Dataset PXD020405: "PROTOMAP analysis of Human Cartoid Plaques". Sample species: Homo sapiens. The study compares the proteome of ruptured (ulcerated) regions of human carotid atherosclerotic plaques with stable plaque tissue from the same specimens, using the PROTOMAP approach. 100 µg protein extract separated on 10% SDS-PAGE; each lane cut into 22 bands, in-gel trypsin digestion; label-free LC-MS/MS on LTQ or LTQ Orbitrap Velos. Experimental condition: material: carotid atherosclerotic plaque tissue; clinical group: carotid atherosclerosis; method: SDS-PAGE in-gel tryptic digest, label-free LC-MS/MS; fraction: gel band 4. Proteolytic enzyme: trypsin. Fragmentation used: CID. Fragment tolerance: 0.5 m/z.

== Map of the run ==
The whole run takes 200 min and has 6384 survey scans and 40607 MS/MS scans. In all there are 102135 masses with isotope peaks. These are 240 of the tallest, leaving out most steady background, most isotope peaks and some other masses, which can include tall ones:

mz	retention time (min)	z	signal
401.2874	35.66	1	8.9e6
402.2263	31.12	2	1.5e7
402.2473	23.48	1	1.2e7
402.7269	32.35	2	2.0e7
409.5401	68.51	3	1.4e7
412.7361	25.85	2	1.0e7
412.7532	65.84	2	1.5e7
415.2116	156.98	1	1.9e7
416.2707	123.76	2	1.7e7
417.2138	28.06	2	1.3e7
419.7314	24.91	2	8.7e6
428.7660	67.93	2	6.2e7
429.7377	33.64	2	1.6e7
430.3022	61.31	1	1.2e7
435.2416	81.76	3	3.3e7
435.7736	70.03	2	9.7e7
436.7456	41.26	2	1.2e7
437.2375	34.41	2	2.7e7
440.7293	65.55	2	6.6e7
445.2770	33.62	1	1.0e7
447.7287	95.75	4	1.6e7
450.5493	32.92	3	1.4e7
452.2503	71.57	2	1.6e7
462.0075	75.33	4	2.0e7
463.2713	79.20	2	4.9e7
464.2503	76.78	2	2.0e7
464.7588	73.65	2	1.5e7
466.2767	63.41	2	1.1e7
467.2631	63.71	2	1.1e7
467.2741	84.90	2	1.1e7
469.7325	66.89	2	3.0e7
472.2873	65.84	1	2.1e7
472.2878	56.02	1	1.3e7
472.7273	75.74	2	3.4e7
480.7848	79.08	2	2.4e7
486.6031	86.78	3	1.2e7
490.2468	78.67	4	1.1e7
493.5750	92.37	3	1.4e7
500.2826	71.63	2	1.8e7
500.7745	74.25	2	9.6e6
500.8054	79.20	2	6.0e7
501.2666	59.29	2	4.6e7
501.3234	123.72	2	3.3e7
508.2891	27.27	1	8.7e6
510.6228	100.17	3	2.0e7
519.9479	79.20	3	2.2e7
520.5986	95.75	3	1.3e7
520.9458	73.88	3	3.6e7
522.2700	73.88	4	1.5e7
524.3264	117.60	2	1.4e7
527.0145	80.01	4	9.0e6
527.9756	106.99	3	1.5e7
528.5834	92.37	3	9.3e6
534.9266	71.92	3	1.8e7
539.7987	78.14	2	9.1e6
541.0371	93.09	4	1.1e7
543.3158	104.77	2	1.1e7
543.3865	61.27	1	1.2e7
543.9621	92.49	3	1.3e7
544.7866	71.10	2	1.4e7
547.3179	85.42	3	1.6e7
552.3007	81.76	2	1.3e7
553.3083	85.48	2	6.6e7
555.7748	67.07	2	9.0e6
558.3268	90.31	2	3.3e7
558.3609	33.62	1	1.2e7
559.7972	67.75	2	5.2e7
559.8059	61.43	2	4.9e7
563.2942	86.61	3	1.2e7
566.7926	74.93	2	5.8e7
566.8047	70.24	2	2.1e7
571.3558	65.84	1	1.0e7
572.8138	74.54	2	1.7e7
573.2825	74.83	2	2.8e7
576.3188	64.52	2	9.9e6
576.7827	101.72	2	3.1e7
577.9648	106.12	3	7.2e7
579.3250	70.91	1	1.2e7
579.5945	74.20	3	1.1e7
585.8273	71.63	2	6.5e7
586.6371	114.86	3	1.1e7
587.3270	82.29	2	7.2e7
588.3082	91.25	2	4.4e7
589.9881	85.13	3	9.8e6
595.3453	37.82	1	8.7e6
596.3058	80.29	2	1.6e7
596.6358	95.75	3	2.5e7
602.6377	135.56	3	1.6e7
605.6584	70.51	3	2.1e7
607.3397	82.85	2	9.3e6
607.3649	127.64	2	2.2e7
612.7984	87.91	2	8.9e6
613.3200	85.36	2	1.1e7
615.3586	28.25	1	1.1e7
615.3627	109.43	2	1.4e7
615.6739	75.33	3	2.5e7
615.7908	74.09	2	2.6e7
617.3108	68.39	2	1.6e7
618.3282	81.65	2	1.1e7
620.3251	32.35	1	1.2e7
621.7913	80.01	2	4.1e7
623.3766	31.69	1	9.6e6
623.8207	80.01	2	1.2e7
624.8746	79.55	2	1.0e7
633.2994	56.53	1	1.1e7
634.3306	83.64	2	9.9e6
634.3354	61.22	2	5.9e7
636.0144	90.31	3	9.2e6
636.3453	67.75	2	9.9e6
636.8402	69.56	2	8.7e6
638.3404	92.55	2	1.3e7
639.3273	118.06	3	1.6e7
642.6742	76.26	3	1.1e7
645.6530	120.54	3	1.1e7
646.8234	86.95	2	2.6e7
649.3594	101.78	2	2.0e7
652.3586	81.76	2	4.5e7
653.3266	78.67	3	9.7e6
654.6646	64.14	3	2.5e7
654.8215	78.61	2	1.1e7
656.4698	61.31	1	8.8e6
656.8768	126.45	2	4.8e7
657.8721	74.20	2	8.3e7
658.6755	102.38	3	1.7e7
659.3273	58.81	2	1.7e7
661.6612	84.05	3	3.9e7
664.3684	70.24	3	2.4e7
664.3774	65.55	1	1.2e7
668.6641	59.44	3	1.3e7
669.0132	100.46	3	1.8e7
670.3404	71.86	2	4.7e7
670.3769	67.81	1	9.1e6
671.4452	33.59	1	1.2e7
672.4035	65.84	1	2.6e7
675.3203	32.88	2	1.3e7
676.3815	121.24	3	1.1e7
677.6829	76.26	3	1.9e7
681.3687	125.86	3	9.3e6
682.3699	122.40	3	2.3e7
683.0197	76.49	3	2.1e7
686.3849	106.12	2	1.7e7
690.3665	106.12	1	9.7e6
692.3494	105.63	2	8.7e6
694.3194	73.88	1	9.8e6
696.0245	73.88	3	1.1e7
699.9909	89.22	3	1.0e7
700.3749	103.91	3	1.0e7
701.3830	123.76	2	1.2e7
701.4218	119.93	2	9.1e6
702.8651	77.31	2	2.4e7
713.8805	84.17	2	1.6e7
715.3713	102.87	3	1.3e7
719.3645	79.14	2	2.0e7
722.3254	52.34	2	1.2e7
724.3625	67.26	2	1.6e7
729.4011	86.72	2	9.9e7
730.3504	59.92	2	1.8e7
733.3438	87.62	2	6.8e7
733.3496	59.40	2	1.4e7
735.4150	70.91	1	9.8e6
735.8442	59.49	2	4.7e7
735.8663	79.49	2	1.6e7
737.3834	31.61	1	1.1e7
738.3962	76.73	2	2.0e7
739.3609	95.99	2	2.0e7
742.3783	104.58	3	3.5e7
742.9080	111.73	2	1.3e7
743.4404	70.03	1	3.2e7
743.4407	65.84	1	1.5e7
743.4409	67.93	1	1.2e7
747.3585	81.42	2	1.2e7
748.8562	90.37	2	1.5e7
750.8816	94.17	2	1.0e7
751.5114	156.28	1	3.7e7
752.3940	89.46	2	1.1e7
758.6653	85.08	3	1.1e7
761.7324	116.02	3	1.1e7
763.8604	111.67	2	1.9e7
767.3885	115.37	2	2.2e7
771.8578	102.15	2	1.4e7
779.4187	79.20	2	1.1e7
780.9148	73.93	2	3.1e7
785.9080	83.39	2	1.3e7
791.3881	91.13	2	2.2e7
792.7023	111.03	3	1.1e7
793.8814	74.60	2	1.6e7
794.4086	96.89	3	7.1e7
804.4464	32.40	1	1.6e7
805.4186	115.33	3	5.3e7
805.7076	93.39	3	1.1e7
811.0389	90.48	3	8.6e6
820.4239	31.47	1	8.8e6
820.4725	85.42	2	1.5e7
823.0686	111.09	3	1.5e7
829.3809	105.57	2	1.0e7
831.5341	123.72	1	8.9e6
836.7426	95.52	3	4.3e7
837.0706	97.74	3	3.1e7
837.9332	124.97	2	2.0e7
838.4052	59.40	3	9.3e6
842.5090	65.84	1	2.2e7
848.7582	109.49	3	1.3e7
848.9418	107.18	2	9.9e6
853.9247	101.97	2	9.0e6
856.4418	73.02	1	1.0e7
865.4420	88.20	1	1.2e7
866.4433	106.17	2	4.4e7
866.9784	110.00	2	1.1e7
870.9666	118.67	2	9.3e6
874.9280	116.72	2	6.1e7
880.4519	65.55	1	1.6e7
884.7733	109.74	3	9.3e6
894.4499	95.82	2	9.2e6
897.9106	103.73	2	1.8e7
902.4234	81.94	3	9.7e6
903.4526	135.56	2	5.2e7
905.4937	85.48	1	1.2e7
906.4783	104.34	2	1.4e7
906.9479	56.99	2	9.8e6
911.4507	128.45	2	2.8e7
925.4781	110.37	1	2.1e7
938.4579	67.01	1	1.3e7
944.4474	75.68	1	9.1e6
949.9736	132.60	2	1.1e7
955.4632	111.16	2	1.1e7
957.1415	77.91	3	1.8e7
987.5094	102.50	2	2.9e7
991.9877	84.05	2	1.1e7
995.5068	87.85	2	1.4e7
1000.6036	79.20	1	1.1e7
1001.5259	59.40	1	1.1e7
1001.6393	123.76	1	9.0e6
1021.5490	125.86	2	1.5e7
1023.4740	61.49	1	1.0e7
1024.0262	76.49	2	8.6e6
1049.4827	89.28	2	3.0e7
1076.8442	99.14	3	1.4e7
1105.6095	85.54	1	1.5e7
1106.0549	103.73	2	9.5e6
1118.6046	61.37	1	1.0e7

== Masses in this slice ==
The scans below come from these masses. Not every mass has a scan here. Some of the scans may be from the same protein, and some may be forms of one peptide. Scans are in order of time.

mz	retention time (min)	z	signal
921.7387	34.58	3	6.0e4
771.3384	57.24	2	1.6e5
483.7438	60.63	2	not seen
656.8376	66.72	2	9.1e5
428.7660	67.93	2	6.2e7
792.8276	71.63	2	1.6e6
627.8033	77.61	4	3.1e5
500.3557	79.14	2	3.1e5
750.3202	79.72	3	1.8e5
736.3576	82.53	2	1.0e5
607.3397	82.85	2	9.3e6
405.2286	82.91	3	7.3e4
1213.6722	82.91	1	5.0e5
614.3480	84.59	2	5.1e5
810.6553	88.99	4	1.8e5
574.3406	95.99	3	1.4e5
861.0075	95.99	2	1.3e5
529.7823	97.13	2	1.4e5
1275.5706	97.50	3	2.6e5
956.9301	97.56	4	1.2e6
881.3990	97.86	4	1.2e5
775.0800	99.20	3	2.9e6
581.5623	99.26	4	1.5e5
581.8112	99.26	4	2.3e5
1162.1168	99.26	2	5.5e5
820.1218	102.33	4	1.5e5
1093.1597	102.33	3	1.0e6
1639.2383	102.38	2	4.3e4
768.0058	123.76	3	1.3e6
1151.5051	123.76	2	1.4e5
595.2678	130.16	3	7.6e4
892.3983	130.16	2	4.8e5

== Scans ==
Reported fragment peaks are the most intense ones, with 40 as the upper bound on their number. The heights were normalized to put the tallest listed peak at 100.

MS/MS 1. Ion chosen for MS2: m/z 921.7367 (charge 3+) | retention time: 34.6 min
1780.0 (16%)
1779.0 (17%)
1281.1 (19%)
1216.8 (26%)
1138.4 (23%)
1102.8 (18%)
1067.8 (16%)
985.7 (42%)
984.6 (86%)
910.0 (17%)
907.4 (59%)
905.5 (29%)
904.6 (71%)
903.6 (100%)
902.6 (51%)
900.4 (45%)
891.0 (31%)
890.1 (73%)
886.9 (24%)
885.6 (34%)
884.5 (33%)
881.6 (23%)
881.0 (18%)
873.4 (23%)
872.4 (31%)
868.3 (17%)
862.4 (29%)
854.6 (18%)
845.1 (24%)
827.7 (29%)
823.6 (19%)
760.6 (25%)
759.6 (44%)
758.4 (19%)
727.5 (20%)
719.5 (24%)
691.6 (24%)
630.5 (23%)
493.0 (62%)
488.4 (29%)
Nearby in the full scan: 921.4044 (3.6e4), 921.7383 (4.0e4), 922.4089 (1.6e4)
Marked peaks: y5 (488.4), y7 +AA (630.5), y8 +E (759.6), y10 +PQ (984.6), y10²⁺ (493.0), y16²⁺ (827.7), y24²⁺ (1216.8), y25²⁺ +E (1281.1), y25³⁺ (854.6), b20²⁺ (1067.8), b22²⁺ +AA (1138.4), b17-H2O²⁺ (881.6), y8+i (760.6), y10+i (985.7)
Likeliest peptide: TTESGSDSESKPDQ(+0.98)EAEPQEAAGAQGR - weak, 50% or TTESGSDSESKPDQEAEPQ(+0.98)EAAGAQGR - very weak, 25% or none of these - very weak, 25%

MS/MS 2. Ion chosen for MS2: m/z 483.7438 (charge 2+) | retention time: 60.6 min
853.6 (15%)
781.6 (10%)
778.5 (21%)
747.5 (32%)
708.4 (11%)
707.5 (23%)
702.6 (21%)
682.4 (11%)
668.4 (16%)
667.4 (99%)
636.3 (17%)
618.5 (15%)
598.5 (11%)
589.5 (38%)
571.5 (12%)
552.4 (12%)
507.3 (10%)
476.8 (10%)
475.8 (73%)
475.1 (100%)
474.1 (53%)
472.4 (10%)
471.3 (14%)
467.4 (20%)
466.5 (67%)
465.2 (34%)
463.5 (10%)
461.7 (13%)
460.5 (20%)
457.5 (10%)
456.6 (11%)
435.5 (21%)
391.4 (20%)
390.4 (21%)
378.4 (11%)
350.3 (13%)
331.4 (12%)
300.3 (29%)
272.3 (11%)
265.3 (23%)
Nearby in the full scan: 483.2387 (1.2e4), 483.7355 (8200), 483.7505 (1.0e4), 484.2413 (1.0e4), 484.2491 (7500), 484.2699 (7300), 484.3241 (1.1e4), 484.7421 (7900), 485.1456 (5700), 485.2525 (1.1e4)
Marked peaks: y3 +AAR(+14.02) (331.4), b5 (636.3), b6 +A (707.5), b7 +A (778.5), b5-H2O (618.5), p-H2O²⁺ (475.1), b6+i (708.4)
Likeliest peptide: FLSQC(+57.02)AAR(+14.02) - weak, 40% or none of these - weak, 60%

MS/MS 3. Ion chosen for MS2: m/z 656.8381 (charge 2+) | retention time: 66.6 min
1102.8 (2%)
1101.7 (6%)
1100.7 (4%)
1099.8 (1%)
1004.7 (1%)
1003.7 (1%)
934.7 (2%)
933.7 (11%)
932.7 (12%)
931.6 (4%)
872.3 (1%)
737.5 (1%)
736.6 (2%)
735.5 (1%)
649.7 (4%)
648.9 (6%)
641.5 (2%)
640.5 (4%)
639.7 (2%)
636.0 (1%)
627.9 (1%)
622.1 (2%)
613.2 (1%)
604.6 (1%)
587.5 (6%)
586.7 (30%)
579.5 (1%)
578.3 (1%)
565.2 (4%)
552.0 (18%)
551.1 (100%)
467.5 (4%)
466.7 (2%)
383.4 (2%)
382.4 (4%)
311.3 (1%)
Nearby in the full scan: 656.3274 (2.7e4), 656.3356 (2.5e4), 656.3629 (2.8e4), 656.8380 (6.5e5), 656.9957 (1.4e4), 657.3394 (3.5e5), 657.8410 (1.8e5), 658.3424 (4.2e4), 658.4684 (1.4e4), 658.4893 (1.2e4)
Marked peaks: y8 (931.6), b5 (382.4)
Likeliest peptide: AAAPAPVSE(+14.02)AVC(+57.02)R - very weak, 30% or none of these - moderate, 70%

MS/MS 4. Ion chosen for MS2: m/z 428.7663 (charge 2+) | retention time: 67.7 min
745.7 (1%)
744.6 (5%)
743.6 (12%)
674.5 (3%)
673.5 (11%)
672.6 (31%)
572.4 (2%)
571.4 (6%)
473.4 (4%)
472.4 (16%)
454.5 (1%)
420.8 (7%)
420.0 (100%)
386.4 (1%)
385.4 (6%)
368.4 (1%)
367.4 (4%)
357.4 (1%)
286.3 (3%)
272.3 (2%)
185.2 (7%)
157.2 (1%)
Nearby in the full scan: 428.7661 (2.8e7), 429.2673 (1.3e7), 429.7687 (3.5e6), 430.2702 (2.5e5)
Marked peaks: y2 +PR (272.3), y1-H2O (157.2), a3 (286.3), y4 or b5 (472.4), p-H2O²⁺ (420.0)
Likeliest peptide: VTIASLPR - moderate, 70% or none of these - very weak, 30%

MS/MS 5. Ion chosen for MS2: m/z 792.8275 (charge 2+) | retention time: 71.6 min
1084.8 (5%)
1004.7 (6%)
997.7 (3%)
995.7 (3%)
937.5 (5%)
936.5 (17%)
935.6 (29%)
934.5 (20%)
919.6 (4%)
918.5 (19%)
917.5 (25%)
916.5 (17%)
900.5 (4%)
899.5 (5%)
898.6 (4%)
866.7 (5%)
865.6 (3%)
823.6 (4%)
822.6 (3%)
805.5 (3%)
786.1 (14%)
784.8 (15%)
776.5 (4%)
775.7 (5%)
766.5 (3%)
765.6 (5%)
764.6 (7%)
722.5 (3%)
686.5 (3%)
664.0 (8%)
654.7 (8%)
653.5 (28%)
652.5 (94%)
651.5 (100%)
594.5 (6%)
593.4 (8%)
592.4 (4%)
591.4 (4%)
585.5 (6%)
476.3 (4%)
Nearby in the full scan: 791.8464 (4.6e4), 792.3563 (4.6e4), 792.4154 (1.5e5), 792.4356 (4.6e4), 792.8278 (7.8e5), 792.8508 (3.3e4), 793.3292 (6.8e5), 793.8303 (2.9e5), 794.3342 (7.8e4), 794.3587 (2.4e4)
Marked peaks: y5 (651.5), y6 +I (764.6), y7 +T (865.6), b4 (476.3), b5 +D (591.4), b8 +ETI (934.5), b8-H2O (916.5)
Likeliest peptide: C(+57.02)GED(+14.02)DETIPSEYR - very weak, 15% or C(+57.02)GE(+14.02)DDETIPSEYR - very weak, 15% or C(+57.02)GEDD(+14.02)ETIPSEYR - very weak, 5% or none of these - moderate, 65%

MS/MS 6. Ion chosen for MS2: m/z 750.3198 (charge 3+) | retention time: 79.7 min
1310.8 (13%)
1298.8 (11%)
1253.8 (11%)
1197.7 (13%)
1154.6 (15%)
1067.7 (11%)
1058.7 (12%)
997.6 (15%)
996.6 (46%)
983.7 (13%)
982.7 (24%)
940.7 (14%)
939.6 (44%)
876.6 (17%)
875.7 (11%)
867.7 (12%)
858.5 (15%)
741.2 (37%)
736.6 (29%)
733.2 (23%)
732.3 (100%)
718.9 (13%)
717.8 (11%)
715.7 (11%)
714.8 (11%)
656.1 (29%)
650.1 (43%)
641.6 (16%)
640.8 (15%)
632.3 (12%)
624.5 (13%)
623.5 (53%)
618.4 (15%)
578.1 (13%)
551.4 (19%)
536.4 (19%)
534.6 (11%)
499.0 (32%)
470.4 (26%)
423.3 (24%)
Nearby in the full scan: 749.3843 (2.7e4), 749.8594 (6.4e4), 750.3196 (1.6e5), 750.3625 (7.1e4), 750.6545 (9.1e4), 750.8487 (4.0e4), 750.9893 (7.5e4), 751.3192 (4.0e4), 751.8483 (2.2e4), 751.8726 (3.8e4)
Marked peaks: y5 (551.4), y8 +PC(+57.02)M (939.6), y8²⁺ (470.4), y9²⁺ +G (499.0), y10 +A (1067.7), y10²⁺ (534.6), y11 +S (1154.6), y11²⁺ (578.1), b7 (875.7), b11 (1253.8), b12 +G (1310.8), b12²⁺ (656.1), b7-NH3 (858.5), b11-H2O²⁺ (618.4), y9 or y18²⁺ (996.6), y8+i (940.7)
Likeliest peptide: KEDSC(+71.04)QLGYSAGPC(+57.02)MGMTSR - very weak, 35% or none of these - moderate, 65%

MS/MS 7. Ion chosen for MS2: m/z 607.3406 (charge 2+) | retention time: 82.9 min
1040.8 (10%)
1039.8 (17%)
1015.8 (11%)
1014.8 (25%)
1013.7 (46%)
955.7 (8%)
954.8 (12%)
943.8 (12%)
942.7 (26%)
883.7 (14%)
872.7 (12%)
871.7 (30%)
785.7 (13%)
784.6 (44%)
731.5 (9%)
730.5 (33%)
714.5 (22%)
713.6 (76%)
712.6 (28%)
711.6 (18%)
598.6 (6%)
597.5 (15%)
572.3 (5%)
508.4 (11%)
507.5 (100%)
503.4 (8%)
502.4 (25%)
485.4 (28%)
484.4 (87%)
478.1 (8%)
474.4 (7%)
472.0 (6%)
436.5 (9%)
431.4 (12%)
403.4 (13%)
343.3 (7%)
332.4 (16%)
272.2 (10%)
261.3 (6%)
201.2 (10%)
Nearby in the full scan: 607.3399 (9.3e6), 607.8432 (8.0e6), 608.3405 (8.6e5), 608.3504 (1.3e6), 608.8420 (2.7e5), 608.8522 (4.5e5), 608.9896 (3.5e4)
Marked peaks: y4 (484.4), y5 +L (597.5), y6 +N (711.6), y7 +C(+57.02) (871.7), y7²⁺ (436.5), y8 +A (942.7), y8²⁺ (472.0), y9 +A (1013.7), y9²⁺ (507.5), b2 +TV (201.2), b3 +A (272.2), b4 +A (343.3), b5 +C(+57.02) (503.4), b7 +NL (730.5), b10 +PIV (1039.8), b7-H2O (712.6), b7-NH3 (713.6), b7-NH3+i (714.5), b7+i (731.5), y7+i (872.7), y8+i (943.8), y9+i (1014.8), b10+i (1040.8)
Likeliest peptide: TVAAC(+57.02)NLPIVR - very strong, 99%

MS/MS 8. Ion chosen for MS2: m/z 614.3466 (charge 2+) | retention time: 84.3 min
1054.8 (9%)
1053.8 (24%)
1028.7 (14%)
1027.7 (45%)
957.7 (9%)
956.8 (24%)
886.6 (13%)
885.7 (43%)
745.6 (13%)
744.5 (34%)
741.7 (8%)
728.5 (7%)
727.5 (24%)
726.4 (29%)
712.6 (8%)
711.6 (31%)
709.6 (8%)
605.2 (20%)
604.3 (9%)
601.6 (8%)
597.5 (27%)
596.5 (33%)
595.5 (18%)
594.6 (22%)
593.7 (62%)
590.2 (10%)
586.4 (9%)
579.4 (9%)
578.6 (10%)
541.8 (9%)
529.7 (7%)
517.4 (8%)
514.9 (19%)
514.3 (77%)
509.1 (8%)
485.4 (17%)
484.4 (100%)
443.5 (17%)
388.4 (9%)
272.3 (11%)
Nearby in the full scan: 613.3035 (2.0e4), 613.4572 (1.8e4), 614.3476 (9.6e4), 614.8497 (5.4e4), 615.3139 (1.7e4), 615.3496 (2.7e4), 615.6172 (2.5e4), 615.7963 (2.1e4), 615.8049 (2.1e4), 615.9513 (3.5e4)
Relative to scan 7, the neutral mass is about 14.01 Da heavier. The peaks in common include scan 7's b3, y4 and y6. Moved by the same mass, divided by the ion's charge: scan 7's b5 to 517.4, b7 to 744.5, b10 to 1053.8, y7 to 885.7, y7²⁺ to 443.5.
Marked peaks: y4 (484.4), y6 +NL (711.6), y7 +C(+71.04) (885.7), y7²⁺ (443.5), y8 +A (956.8), y9 +A (1027.7), y9²⁺ (514.3), b3 +TVA (272.3), b5 +AC(+71.04) (517.4), b7 +NL (744.5), b10 +PIV (1053.8), b7-H2O (726.4), y4+i (485.4), y6+i (712.6), b7+i (745.6), y7+i (886.6), y8+i (957.7), y9+i (1028.7), b10+i (1054.8)
Likeliest peptide: TVAAC(+71.04)NLPIVR - strong, 90%

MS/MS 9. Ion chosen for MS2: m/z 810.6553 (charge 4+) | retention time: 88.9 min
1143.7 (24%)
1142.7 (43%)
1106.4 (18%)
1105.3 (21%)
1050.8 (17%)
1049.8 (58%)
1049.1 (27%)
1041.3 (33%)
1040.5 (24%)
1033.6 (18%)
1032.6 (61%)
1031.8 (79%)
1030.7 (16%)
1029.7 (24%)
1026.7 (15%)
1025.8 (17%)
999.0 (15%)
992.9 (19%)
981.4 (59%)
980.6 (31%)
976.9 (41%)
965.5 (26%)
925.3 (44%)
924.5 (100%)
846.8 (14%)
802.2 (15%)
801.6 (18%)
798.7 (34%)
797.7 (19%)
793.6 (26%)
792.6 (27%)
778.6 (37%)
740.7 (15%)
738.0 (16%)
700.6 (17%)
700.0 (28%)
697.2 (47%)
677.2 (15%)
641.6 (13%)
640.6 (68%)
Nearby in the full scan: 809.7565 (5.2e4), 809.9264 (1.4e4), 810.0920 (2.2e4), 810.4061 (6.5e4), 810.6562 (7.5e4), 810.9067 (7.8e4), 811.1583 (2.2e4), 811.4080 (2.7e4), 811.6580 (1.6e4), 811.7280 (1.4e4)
Marked peaks: y7 (797.7), y9 +PH (1031.8), y16²⁺ (924.5), y17²⁺ +I (980.6), y18²⁺ +H (1049.1), b9 (1029.7), b10 +I (1142.7), b11²⁺ +H (640.6), b12²⁺ +I (697.2), b13²⁺ +S (740.7), b17²⁺ (976.9), b15-H2O²⁺ (846.8), b9+i (1030.7), y9+i (1032.6), b10+i (1143.7)
Likeliest peptide: ERQEEQSAAIHISETLEQKPHFESSTVK with an M+1 precursor - moderate, 65% or ERQEEQ(+0.98)SAAIHISETLEQKPHFESSTVK - very weak, 10% or ERQ(+0.98)EEQSAAIHISETLEQKPHFESSTVK - very weak, 10% or none of these - very weak, 15%

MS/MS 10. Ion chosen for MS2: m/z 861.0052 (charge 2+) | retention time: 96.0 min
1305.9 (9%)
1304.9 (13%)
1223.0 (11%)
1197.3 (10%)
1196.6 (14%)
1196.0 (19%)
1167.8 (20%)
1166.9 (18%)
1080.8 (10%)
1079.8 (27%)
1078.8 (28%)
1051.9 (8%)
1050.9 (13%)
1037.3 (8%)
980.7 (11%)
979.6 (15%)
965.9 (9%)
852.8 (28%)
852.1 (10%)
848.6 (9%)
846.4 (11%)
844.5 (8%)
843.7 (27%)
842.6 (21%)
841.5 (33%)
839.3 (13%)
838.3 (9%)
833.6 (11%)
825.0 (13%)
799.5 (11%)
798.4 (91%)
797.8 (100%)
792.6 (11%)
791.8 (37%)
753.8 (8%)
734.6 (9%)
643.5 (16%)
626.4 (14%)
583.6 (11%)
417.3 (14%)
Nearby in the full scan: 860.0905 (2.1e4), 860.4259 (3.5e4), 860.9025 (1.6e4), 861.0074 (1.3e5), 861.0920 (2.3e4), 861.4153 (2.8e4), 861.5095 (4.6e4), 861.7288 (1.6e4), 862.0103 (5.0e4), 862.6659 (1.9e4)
Marked peaks: y3 +NQR (417.3), y5 +PE (643.5), y10 (1166.9), b9 (965.9), b10 +I (1078.8), b12 +PE (1304.9), y5-NH3 (626.4), a10 (1050.9), p-H2O²⁺ (852.1), b12+i (1305.9)
Likeliest peptide: RSIVVSPILIPENQR - strong, 90%

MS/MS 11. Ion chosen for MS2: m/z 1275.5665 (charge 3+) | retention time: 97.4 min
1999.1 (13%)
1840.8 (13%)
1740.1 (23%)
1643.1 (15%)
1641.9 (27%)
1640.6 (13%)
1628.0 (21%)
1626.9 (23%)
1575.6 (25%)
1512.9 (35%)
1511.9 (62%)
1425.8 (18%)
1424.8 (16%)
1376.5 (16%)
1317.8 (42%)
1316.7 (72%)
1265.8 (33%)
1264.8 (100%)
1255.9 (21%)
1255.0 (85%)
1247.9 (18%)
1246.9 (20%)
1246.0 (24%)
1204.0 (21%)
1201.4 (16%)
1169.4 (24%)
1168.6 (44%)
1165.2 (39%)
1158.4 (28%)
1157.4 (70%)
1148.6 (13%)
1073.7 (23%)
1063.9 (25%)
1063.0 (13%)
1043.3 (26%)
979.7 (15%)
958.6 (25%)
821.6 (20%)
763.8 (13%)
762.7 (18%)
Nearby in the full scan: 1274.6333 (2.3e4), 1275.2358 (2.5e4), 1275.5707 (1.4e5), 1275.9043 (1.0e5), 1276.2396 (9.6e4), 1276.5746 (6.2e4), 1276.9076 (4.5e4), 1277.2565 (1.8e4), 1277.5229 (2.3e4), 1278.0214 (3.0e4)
Marked peaks: y9 (979.7), y12 +PST (1264.8), y13 +C(+57.02) (1424.8), y14 +S (1511.9), y15 +D (1626.9), y16 +L (1740.1), y19 +SGD (1999.1), y24²⁺ (1255.0), b9 (958.6), b10 +D (1073.7), b22²⁺ (1157.4), b23²⁺ +S (1201.4), y24-H2O²⁺ (1246.0), b22-H2O²⁺ (1148.6), y12+i (1265.8), y14+i (1512.9), y15+i (1628.0)
Likeliest peptide: SEDSKKPADDQ(+0.98)DPIDALSGDLDSC(+57.02)PSTTETSQNTAK - very weak, 20% or SEDSKKPADDQDPIDALSGDLDSC(+57.02)PSTTETSQN(+0.98)TAK - very weak, 10% or SEDSKKPADDQDPIDALSGDLDSC(+57.02)PSTTETSQNTAK with an M+1 precursor - very weak, 10% or none of these - weak, 60%

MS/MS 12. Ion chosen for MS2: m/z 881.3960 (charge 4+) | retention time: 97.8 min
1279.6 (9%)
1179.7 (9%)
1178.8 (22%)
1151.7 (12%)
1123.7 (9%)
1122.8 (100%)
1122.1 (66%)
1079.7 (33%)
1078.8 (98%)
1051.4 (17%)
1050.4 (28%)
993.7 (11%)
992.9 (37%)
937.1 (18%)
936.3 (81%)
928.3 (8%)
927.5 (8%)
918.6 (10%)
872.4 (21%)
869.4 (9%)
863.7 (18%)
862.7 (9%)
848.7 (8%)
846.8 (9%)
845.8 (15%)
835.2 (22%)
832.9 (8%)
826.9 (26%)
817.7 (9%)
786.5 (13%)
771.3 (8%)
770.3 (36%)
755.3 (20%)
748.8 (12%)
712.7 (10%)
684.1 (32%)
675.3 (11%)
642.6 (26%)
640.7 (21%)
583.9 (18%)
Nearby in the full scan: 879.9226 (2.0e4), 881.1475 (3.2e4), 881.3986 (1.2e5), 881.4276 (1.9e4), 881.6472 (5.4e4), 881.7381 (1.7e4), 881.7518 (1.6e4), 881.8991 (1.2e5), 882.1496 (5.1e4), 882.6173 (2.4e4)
Marked peaks: y10 (1122.8), y15²⁺ (835.2), y17²⁺ +DS (936.3), y18²⁺ +L (992.9), y19²⁺ +D (1050.4), y20²⁺ +G (1078.8), y21²⁺ +S (1122.1), y22²⁺ +L (1178.8), b11²⁺ (583.9), b12 +L (1279.6), b12²⁺ (640.7), b13²⁺ +S (684.1), b14²⁺ +G (712.7), b16²⁺ +DL (826.9), b7 or b15²⁺ (770.3), y10+i (1123.7)
Likeliest peptide: KPADDQDPIDALSGDLDSC(+57.02)PSTTETSQN(+0.98)TAKDK with an M+1 precursor - very weak, 25% or KPADDQDPIDALSGDLDSC(+57.02)PSTTETSQ(+0.98)NTAKDK with an M+1 precursor - very weak, 5% or none of these - moderate, 70%

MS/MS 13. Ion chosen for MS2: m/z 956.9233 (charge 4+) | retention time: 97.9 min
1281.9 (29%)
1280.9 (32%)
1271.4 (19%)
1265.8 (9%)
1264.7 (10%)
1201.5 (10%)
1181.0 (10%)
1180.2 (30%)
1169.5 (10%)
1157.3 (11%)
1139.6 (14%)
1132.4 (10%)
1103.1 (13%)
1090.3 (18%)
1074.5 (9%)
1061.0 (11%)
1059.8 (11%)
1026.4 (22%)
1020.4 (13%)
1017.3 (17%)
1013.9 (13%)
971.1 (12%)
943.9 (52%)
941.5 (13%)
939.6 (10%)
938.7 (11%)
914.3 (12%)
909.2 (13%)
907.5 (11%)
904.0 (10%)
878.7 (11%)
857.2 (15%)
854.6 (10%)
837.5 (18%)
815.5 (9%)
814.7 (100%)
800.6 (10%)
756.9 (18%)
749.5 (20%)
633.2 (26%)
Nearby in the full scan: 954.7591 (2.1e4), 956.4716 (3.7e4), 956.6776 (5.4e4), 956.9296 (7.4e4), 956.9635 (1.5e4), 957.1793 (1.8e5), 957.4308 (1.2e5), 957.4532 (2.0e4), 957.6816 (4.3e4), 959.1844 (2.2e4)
Marked peaks: y7 (749.5), y12 (1264.7), b23²⁺ (1201.5), b24²⁺ +C(+57.02) (1280.9), b24³⁺ (854.6), b9-NH3 (941.5), y12+i (1265.8)
Likeliest peptide: SEDSKKPADDQ(+0.98)DPIDALSGDLDSC(+57.02)PSTTETSQNTAK - very weak, 25% or SEDSKKPADDQDPIDALSGDLDSC(+57.02)PSTTETSQN(+0.98)TAK - very weak, 20% or SEDSKKPADDQDPIDALSGDLDSC(+57.02)PSTTETSQ(+0.98)NTAK - very weak, 5% or SEDSKKPADDQDPIDALSGDLDSC(+57.02)PSTTETSQNTAK with an M+1 precursor - very weak, 5% or none of these - weak, 45%

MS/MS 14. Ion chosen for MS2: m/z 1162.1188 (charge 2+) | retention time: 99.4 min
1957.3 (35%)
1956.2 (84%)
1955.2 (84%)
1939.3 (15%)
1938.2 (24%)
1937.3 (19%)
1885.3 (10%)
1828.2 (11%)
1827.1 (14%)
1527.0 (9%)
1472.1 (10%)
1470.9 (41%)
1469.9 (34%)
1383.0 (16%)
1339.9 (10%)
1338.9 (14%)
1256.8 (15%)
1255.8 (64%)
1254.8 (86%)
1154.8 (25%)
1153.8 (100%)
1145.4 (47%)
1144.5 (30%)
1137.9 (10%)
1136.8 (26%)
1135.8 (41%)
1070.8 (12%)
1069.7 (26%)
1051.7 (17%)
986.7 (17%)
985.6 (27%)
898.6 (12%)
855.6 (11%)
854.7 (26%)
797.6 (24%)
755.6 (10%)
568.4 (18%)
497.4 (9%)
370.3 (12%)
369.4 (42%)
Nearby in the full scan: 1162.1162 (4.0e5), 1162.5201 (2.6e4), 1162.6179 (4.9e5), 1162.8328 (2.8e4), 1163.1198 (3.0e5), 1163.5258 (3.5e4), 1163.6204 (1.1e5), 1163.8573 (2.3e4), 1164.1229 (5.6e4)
Marked peaks: y3 +PPR (369.4), y5 +GA (497.4), y6 +A (568.4), y8 +TQ (797.6), y9 +T (898.6), y10 +S (985.6), y13 +TPA (1254.8), y14 +Q (1383.0), y15 +S (1469.9), b8 (755.6), b9 +V (854.7), b11 +SQ (1069.7), b14 +TPA (1338.9), b16 +ST (1527.0), b19 +TQA (1827.1), b21 +GA (1955.2), b11-H2O (1051.7), b21-H2O (1937.3), y3+i (370.3), b9+i (855.6), y10+i (986.7), b11+i (1070.8), y13+i (1255.8), b14+i (1339.9), b19+i (1828.2), b21+i (1956.2)
Likeliest peptide: LAAAISEVVSQTPASTTQAGAPPR - strong, 90%

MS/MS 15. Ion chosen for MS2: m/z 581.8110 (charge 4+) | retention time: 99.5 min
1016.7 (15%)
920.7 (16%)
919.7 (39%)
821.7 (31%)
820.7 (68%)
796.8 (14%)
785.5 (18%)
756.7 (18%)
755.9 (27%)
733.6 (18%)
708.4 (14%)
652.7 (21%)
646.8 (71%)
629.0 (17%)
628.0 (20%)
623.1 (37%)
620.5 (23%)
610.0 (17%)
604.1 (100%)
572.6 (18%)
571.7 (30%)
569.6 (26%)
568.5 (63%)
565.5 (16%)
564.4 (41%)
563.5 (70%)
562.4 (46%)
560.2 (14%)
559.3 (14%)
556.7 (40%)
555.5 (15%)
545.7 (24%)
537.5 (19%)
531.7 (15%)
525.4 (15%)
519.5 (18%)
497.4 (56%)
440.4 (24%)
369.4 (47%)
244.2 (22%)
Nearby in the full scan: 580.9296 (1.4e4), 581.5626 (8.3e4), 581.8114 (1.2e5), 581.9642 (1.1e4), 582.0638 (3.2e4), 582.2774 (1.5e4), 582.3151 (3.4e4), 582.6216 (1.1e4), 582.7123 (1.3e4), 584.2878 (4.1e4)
Marked peaks: y3 +PPR (369.4), y5 +GA (497.4), y6 +A (568.5), y13²⁺ (628.0), y4 or b5 (440.4), y6+i (569.6)
Likeliest peptide: LAAAISEVVSQTPASTTQAGAPPR with an M+1 precursor - weak, 45% or LAAAISEVVSQ(+0.98)TPASTTQAGAPPR - very weak, 15% or LAAAISEVVSQTPASTTQ(+0.98)AGAPPR - very weak, 10% or none of these - very weak, 30%

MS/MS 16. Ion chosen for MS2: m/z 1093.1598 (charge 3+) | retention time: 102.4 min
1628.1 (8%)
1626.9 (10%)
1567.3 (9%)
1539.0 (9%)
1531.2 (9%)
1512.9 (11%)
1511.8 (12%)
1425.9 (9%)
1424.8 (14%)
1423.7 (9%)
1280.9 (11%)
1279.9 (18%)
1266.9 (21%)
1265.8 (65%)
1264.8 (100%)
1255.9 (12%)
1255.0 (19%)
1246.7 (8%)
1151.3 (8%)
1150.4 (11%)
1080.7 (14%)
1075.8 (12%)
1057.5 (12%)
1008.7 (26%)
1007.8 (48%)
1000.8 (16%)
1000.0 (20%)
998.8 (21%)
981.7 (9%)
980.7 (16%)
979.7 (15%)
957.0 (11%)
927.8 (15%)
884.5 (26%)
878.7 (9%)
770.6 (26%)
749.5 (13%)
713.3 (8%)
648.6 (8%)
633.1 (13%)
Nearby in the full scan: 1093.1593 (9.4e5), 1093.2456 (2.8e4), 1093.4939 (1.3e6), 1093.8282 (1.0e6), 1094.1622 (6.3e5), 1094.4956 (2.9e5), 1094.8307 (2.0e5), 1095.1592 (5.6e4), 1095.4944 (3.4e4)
Marked peaks: y6 (648.6), y7 +T (749.5), y8 +E (878.7), y9 +T (979.7), y10 +T (1080.7), y12 +PS (1264.8), y12²⁺ (633.1), y13 +C(+57.02) (1424.8), y14 +S (1511.8), y15 +D (1626.9), y24²⁺ (1255.0), b9 (980.7), b12 +DAL (1279.9), b15 +SGD (1539.0), b19²⁺ (1007.8), b22²⁺ +PST (1150.4), y12-H2O (1246.7), b19-H2O²⁺ (998.8), b18²⁺ or y17²⁺ (927.8), b9+i (981.7), y12+i (1265.8), b12+i (1280.9), y13+i (1425.9), y14+i (1512.9)
Likeliest peptide: KPADDQDPIDALSGDLDSC(+57.02)PSTTETSQNTAK - strong, 90%

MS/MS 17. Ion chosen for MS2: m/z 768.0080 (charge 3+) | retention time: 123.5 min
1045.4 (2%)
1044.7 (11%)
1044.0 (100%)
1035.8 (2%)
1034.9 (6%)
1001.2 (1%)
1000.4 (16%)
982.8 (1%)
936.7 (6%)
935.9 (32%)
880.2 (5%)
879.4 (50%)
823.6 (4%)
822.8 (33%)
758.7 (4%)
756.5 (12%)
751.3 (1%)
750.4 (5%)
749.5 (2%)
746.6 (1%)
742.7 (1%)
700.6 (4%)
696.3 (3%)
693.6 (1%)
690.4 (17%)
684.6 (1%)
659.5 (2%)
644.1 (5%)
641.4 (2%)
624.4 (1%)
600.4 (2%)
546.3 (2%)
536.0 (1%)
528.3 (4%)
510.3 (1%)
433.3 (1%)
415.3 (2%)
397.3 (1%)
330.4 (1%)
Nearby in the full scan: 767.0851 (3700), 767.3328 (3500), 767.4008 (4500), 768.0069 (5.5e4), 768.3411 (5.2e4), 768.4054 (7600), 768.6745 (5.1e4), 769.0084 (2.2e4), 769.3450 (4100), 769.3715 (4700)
Marked peaks: y9²⁺ (600.4), y10²⁺ +S (644.1), y11²⁺ +L (700.6), y13²⁺ +DE (822.8), y14²⁺ +I (879.4), y15²⁺ +L (935.9), y16²⁺ +E (1000.4), y17²⁺ +S (1044.0), y17³⁺ (696.3), b5 (546.3), b5-H2O (528.3), b6-H2O (641.4), y17-H2O³⁺ or y17-NH3³⁺ (690.4)
Likeliest peptide: SESELIDELSEDFDRSEC(+71.04)K - moderate, 70% or none of these - very weak, 30%

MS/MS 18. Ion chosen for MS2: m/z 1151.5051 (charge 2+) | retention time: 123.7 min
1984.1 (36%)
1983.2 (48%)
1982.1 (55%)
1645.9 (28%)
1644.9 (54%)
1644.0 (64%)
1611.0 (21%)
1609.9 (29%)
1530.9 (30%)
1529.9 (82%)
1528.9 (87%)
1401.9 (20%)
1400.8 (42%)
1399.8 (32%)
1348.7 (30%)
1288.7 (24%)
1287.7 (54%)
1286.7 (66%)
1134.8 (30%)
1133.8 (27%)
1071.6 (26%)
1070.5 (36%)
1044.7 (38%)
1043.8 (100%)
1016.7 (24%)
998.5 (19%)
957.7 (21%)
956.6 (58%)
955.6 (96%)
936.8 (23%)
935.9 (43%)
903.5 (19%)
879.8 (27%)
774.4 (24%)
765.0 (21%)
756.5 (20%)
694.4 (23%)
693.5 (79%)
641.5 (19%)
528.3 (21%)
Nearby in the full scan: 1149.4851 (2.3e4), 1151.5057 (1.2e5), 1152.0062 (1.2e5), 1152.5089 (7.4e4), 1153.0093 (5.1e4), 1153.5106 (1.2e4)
Marked peaks: y5 (693.5), y7 +FD (955.6), y8 +D (1070.5), y10 +SE (1286.7), y11 +L (1399.8), y12 +E (1528.9), y12²⁺ (765.0), y13 +D (1644.0), y15²⁺ +LI (935.9), y17²⁺ +SE (1043.8), b7 (774.4), b8 +E (903.5), b9 +L (1016.7), b14 (1609.9), b17 +RSE (1982.1), b5-H2O (528.3), b6-H2O (641.5), b7-H2O (756.5), b9-H2O (998.5), y5+i (694.4), y7+i (956.6), y8+i (1071.6), y10+i (1287.7), y12+i (1529.9), b14+i (1611.0), y13+i (1644.9), b17+i (1983.2)
Likeliest peptide: SESELIDELSEDFDRSEC(+71.04)K - moderate, 75% or none of these - very weak, 25%

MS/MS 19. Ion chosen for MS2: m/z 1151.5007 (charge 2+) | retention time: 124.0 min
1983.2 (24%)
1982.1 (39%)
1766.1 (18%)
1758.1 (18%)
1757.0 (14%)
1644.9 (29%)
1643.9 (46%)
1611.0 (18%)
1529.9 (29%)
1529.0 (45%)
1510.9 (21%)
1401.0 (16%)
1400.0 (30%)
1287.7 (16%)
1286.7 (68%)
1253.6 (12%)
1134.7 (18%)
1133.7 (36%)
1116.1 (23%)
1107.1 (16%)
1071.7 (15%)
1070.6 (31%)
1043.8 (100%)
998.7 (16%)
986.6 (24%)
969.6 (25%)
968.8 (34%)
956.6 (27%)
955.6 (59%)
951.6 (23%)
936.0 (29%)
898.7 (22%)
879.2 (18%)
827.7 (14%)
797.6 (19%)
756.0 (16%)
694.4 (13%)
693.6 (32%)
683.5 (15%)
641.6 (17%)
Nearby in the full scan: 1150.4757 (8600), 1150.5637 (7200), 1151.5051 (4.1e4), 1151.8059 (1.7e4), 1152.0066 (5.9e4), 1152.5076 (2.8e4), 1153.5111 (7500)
Marked peaks: y5 (693.6), y7 +FD (955.6), y8 +D (1070.6), y10 +SE (1286.7), y11 +L (1400.0), y12 +E (1529.0), y13 +D (1643.9), y14 +I (1757.0), y14²⁺ (879.2), y17²⁺ +SEL (1043.8), b15 (1766.1), b17 +SE (1982.1), y12-H2O (1510.9), y12-H2O²⁺ (756.0), b6-H2O (641.6), b9-H2O (998.7), y7+i (956.6), y8+i (1071.7), y10+i (1287.7), y11+i (1401.0), y12+i (1529.9), y13+i (1644.9), y14+i (1758.1), b17+i (1983.2)
Likeliest peptide: SESELIDELSEDFDRSEC(+71.04)K - moderate, 70% or none of these - very weak, 30%

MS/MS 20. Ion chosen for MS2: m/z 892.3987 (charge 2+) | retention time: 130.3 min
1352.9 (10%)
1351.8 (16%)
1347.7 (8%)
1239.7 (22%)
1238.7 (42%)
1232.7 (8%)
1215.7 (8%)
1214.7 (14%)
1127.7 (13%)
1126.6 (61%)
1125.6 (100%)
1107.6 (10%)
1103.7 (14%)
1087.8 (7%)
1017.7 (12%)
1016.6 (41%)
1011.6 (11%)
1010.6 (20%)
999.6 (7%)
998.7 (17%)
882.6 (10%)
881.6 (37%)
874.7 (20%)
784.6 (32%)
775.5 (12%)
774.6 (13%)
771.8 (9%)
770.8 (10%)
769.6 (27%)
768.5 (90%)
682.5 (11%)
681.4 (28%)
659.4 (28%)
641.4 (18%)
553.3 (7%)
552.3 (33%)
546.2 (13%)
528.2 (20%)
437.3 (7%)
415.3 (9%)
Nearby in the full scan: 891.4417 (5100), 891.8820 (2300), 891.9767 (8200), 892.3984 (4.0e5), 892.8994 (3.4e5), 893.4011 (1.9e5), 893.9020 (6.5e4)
Marked peaks: y3 +FDR (437.3), y4 +D (552.3), y5 +E (681.4), y6 +S (768.5), y7 +L (881.6), y8 +E (1010.6), y9 +D (1125.6), y10 +I (1238.7), y11 +L (1351.8), y13²⁺ +SE (784.6), b6 (659.4), b7 +D (774.6), b9 +EL (1016.6), b10 +S (1103.7), b11 +E (1232.7), b12 +D (1347.7), y9-H2O (1107.6), b4-H2O (415.3), b6-H2O (641.4), b11-H2O (1214.7), y4+i (553.3), y5+i (682.5), y6+i (769.6), y7+i (882.6), y8+i (1011.6), b9+i (1017.7), y9+i (1126.6), b11-H2O+i (1215.7), y10+i (1239.7), y11+i (1352.9)
Likeliest peptide: SESELIDELSEDFDR - very strong, 99%

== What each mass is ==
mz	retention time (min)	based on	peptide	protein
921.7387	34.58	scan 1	TTESGSDSESKPDQ(+0.98)EAEPQEAAGAQGR (uncertain)	EPB41L3, if the peptide is right
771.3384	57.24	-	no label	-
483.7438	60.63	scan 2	FLSQC(+57.02)AAR(+14.02) (only a guess)	IRAG2, if the peptide is right
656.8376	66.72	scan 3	AAAPAPVSE(+14.02)AVC(+57.02)R (only a guess)	CAST, if the peptide is right
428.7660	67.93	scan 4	VTIASLPR (uncertain)	IRAG2, if the peptide is right
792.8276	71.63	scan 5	C(+57.02)GED(+14.02)DETIPSEYR (only a guess)	CAST, if the peptide is right
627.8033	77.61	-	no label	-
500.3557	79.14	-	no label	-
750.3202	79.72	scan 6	KEDSC(+71.04)QLGYSAGPC(+57.02)MGMTSR (only a guess)	AMBP, if the peptide is right
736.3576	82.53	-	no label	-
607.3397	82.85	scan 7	TVAAC(+57.02)NLPIVR	AMBP
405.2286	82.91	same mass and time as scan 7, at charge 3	TVAAC(+57.02)NLPIVR	AMBP
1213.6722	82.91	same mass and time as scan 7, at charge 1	TVAAC(+57.02)NLPIVR	AMBP
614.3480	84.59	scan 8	TVAAC(+71.04)NLPIVR	AMBP
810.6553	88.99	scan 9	ERQEEQSAAIHISETLEQKPHFESSTVK with an M+1 precursor (modification uncertain)	EPB41L3
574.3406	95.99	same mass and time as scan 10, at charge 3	RSIVVSPILIPENQR	CDH13
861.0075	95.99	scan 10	RSIVVSPILIPENQR	CDH13
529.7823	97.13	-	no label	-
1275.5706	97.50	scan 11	SEDSKKPADDQ(+0.98)DPIDALSGDLDSC(+57.02)PSTTETSQNTAK (only a guess)	CAST, if the peptide is right
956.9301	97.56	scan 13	SEDSKKPADDQ(+0.98)DPIDALSGDLDSC(+57.02)PSTTETSQNTAK (only a guess)	CAST, if the peptide is right
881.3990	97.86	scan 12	KPADDQDPIDALSGDLDSC(+57.02)PSTTETSQN(+0.98)TAKDK with an M+1 precursor (only a guess)	CAST, if the peptide is right
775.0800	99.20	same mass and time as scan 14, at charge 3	LAAAISEVVSQTPASTTQAGAPPR	CAST
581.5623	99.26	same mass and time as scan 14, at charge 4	LAAAISEVVSQTPASTTQAGAPPR	CAST
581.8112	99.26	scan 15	LAAAISEVVSQTPASTTQAGAPPR with an M+1 precursor (only a guess)	CAST, if the peptide is right
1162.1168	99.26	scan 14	LAAAISEVVSQTPASTTQAGAPPR	CAST
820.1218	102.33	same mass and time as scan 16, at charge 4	KPADDQDPIDALSGDLDSC(+57.02)PSTTETSQNTAK	CAST
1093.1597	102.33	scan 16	KPADDQDPIDALSGDLDSC(+57.02)PSTTETSQNTAK	CAST
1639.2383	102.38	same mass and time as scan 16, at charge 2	KPADDQDPIDALSGDLDSC(+57.02)PSTTETSQNTAK	CAST
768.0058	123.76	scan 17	SESELIDELSEDFDRSEC(+71.04)K (uncertain)	CAST, if the peptide is right
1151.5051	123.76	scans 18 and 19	SESELIDELSEDFDRSEC(+71.04)K (uncertain)	CAST, if the peptide is right
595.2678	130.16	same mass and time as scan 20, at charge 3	SESELIDELSEDFDR	CAST
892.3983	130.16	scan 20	SESELIDELSEDFDR	CAST

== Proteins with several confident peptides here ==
- Scans 14, 16 and 20: 3 peptides of Calpastatin (CAST, P20810). These scans cover residues 364-378, 535-558 and 643-673 of its 708 residues. Scans 3, 5, 11, 12, 13, 15, 17, 18 and 19 may belong here too.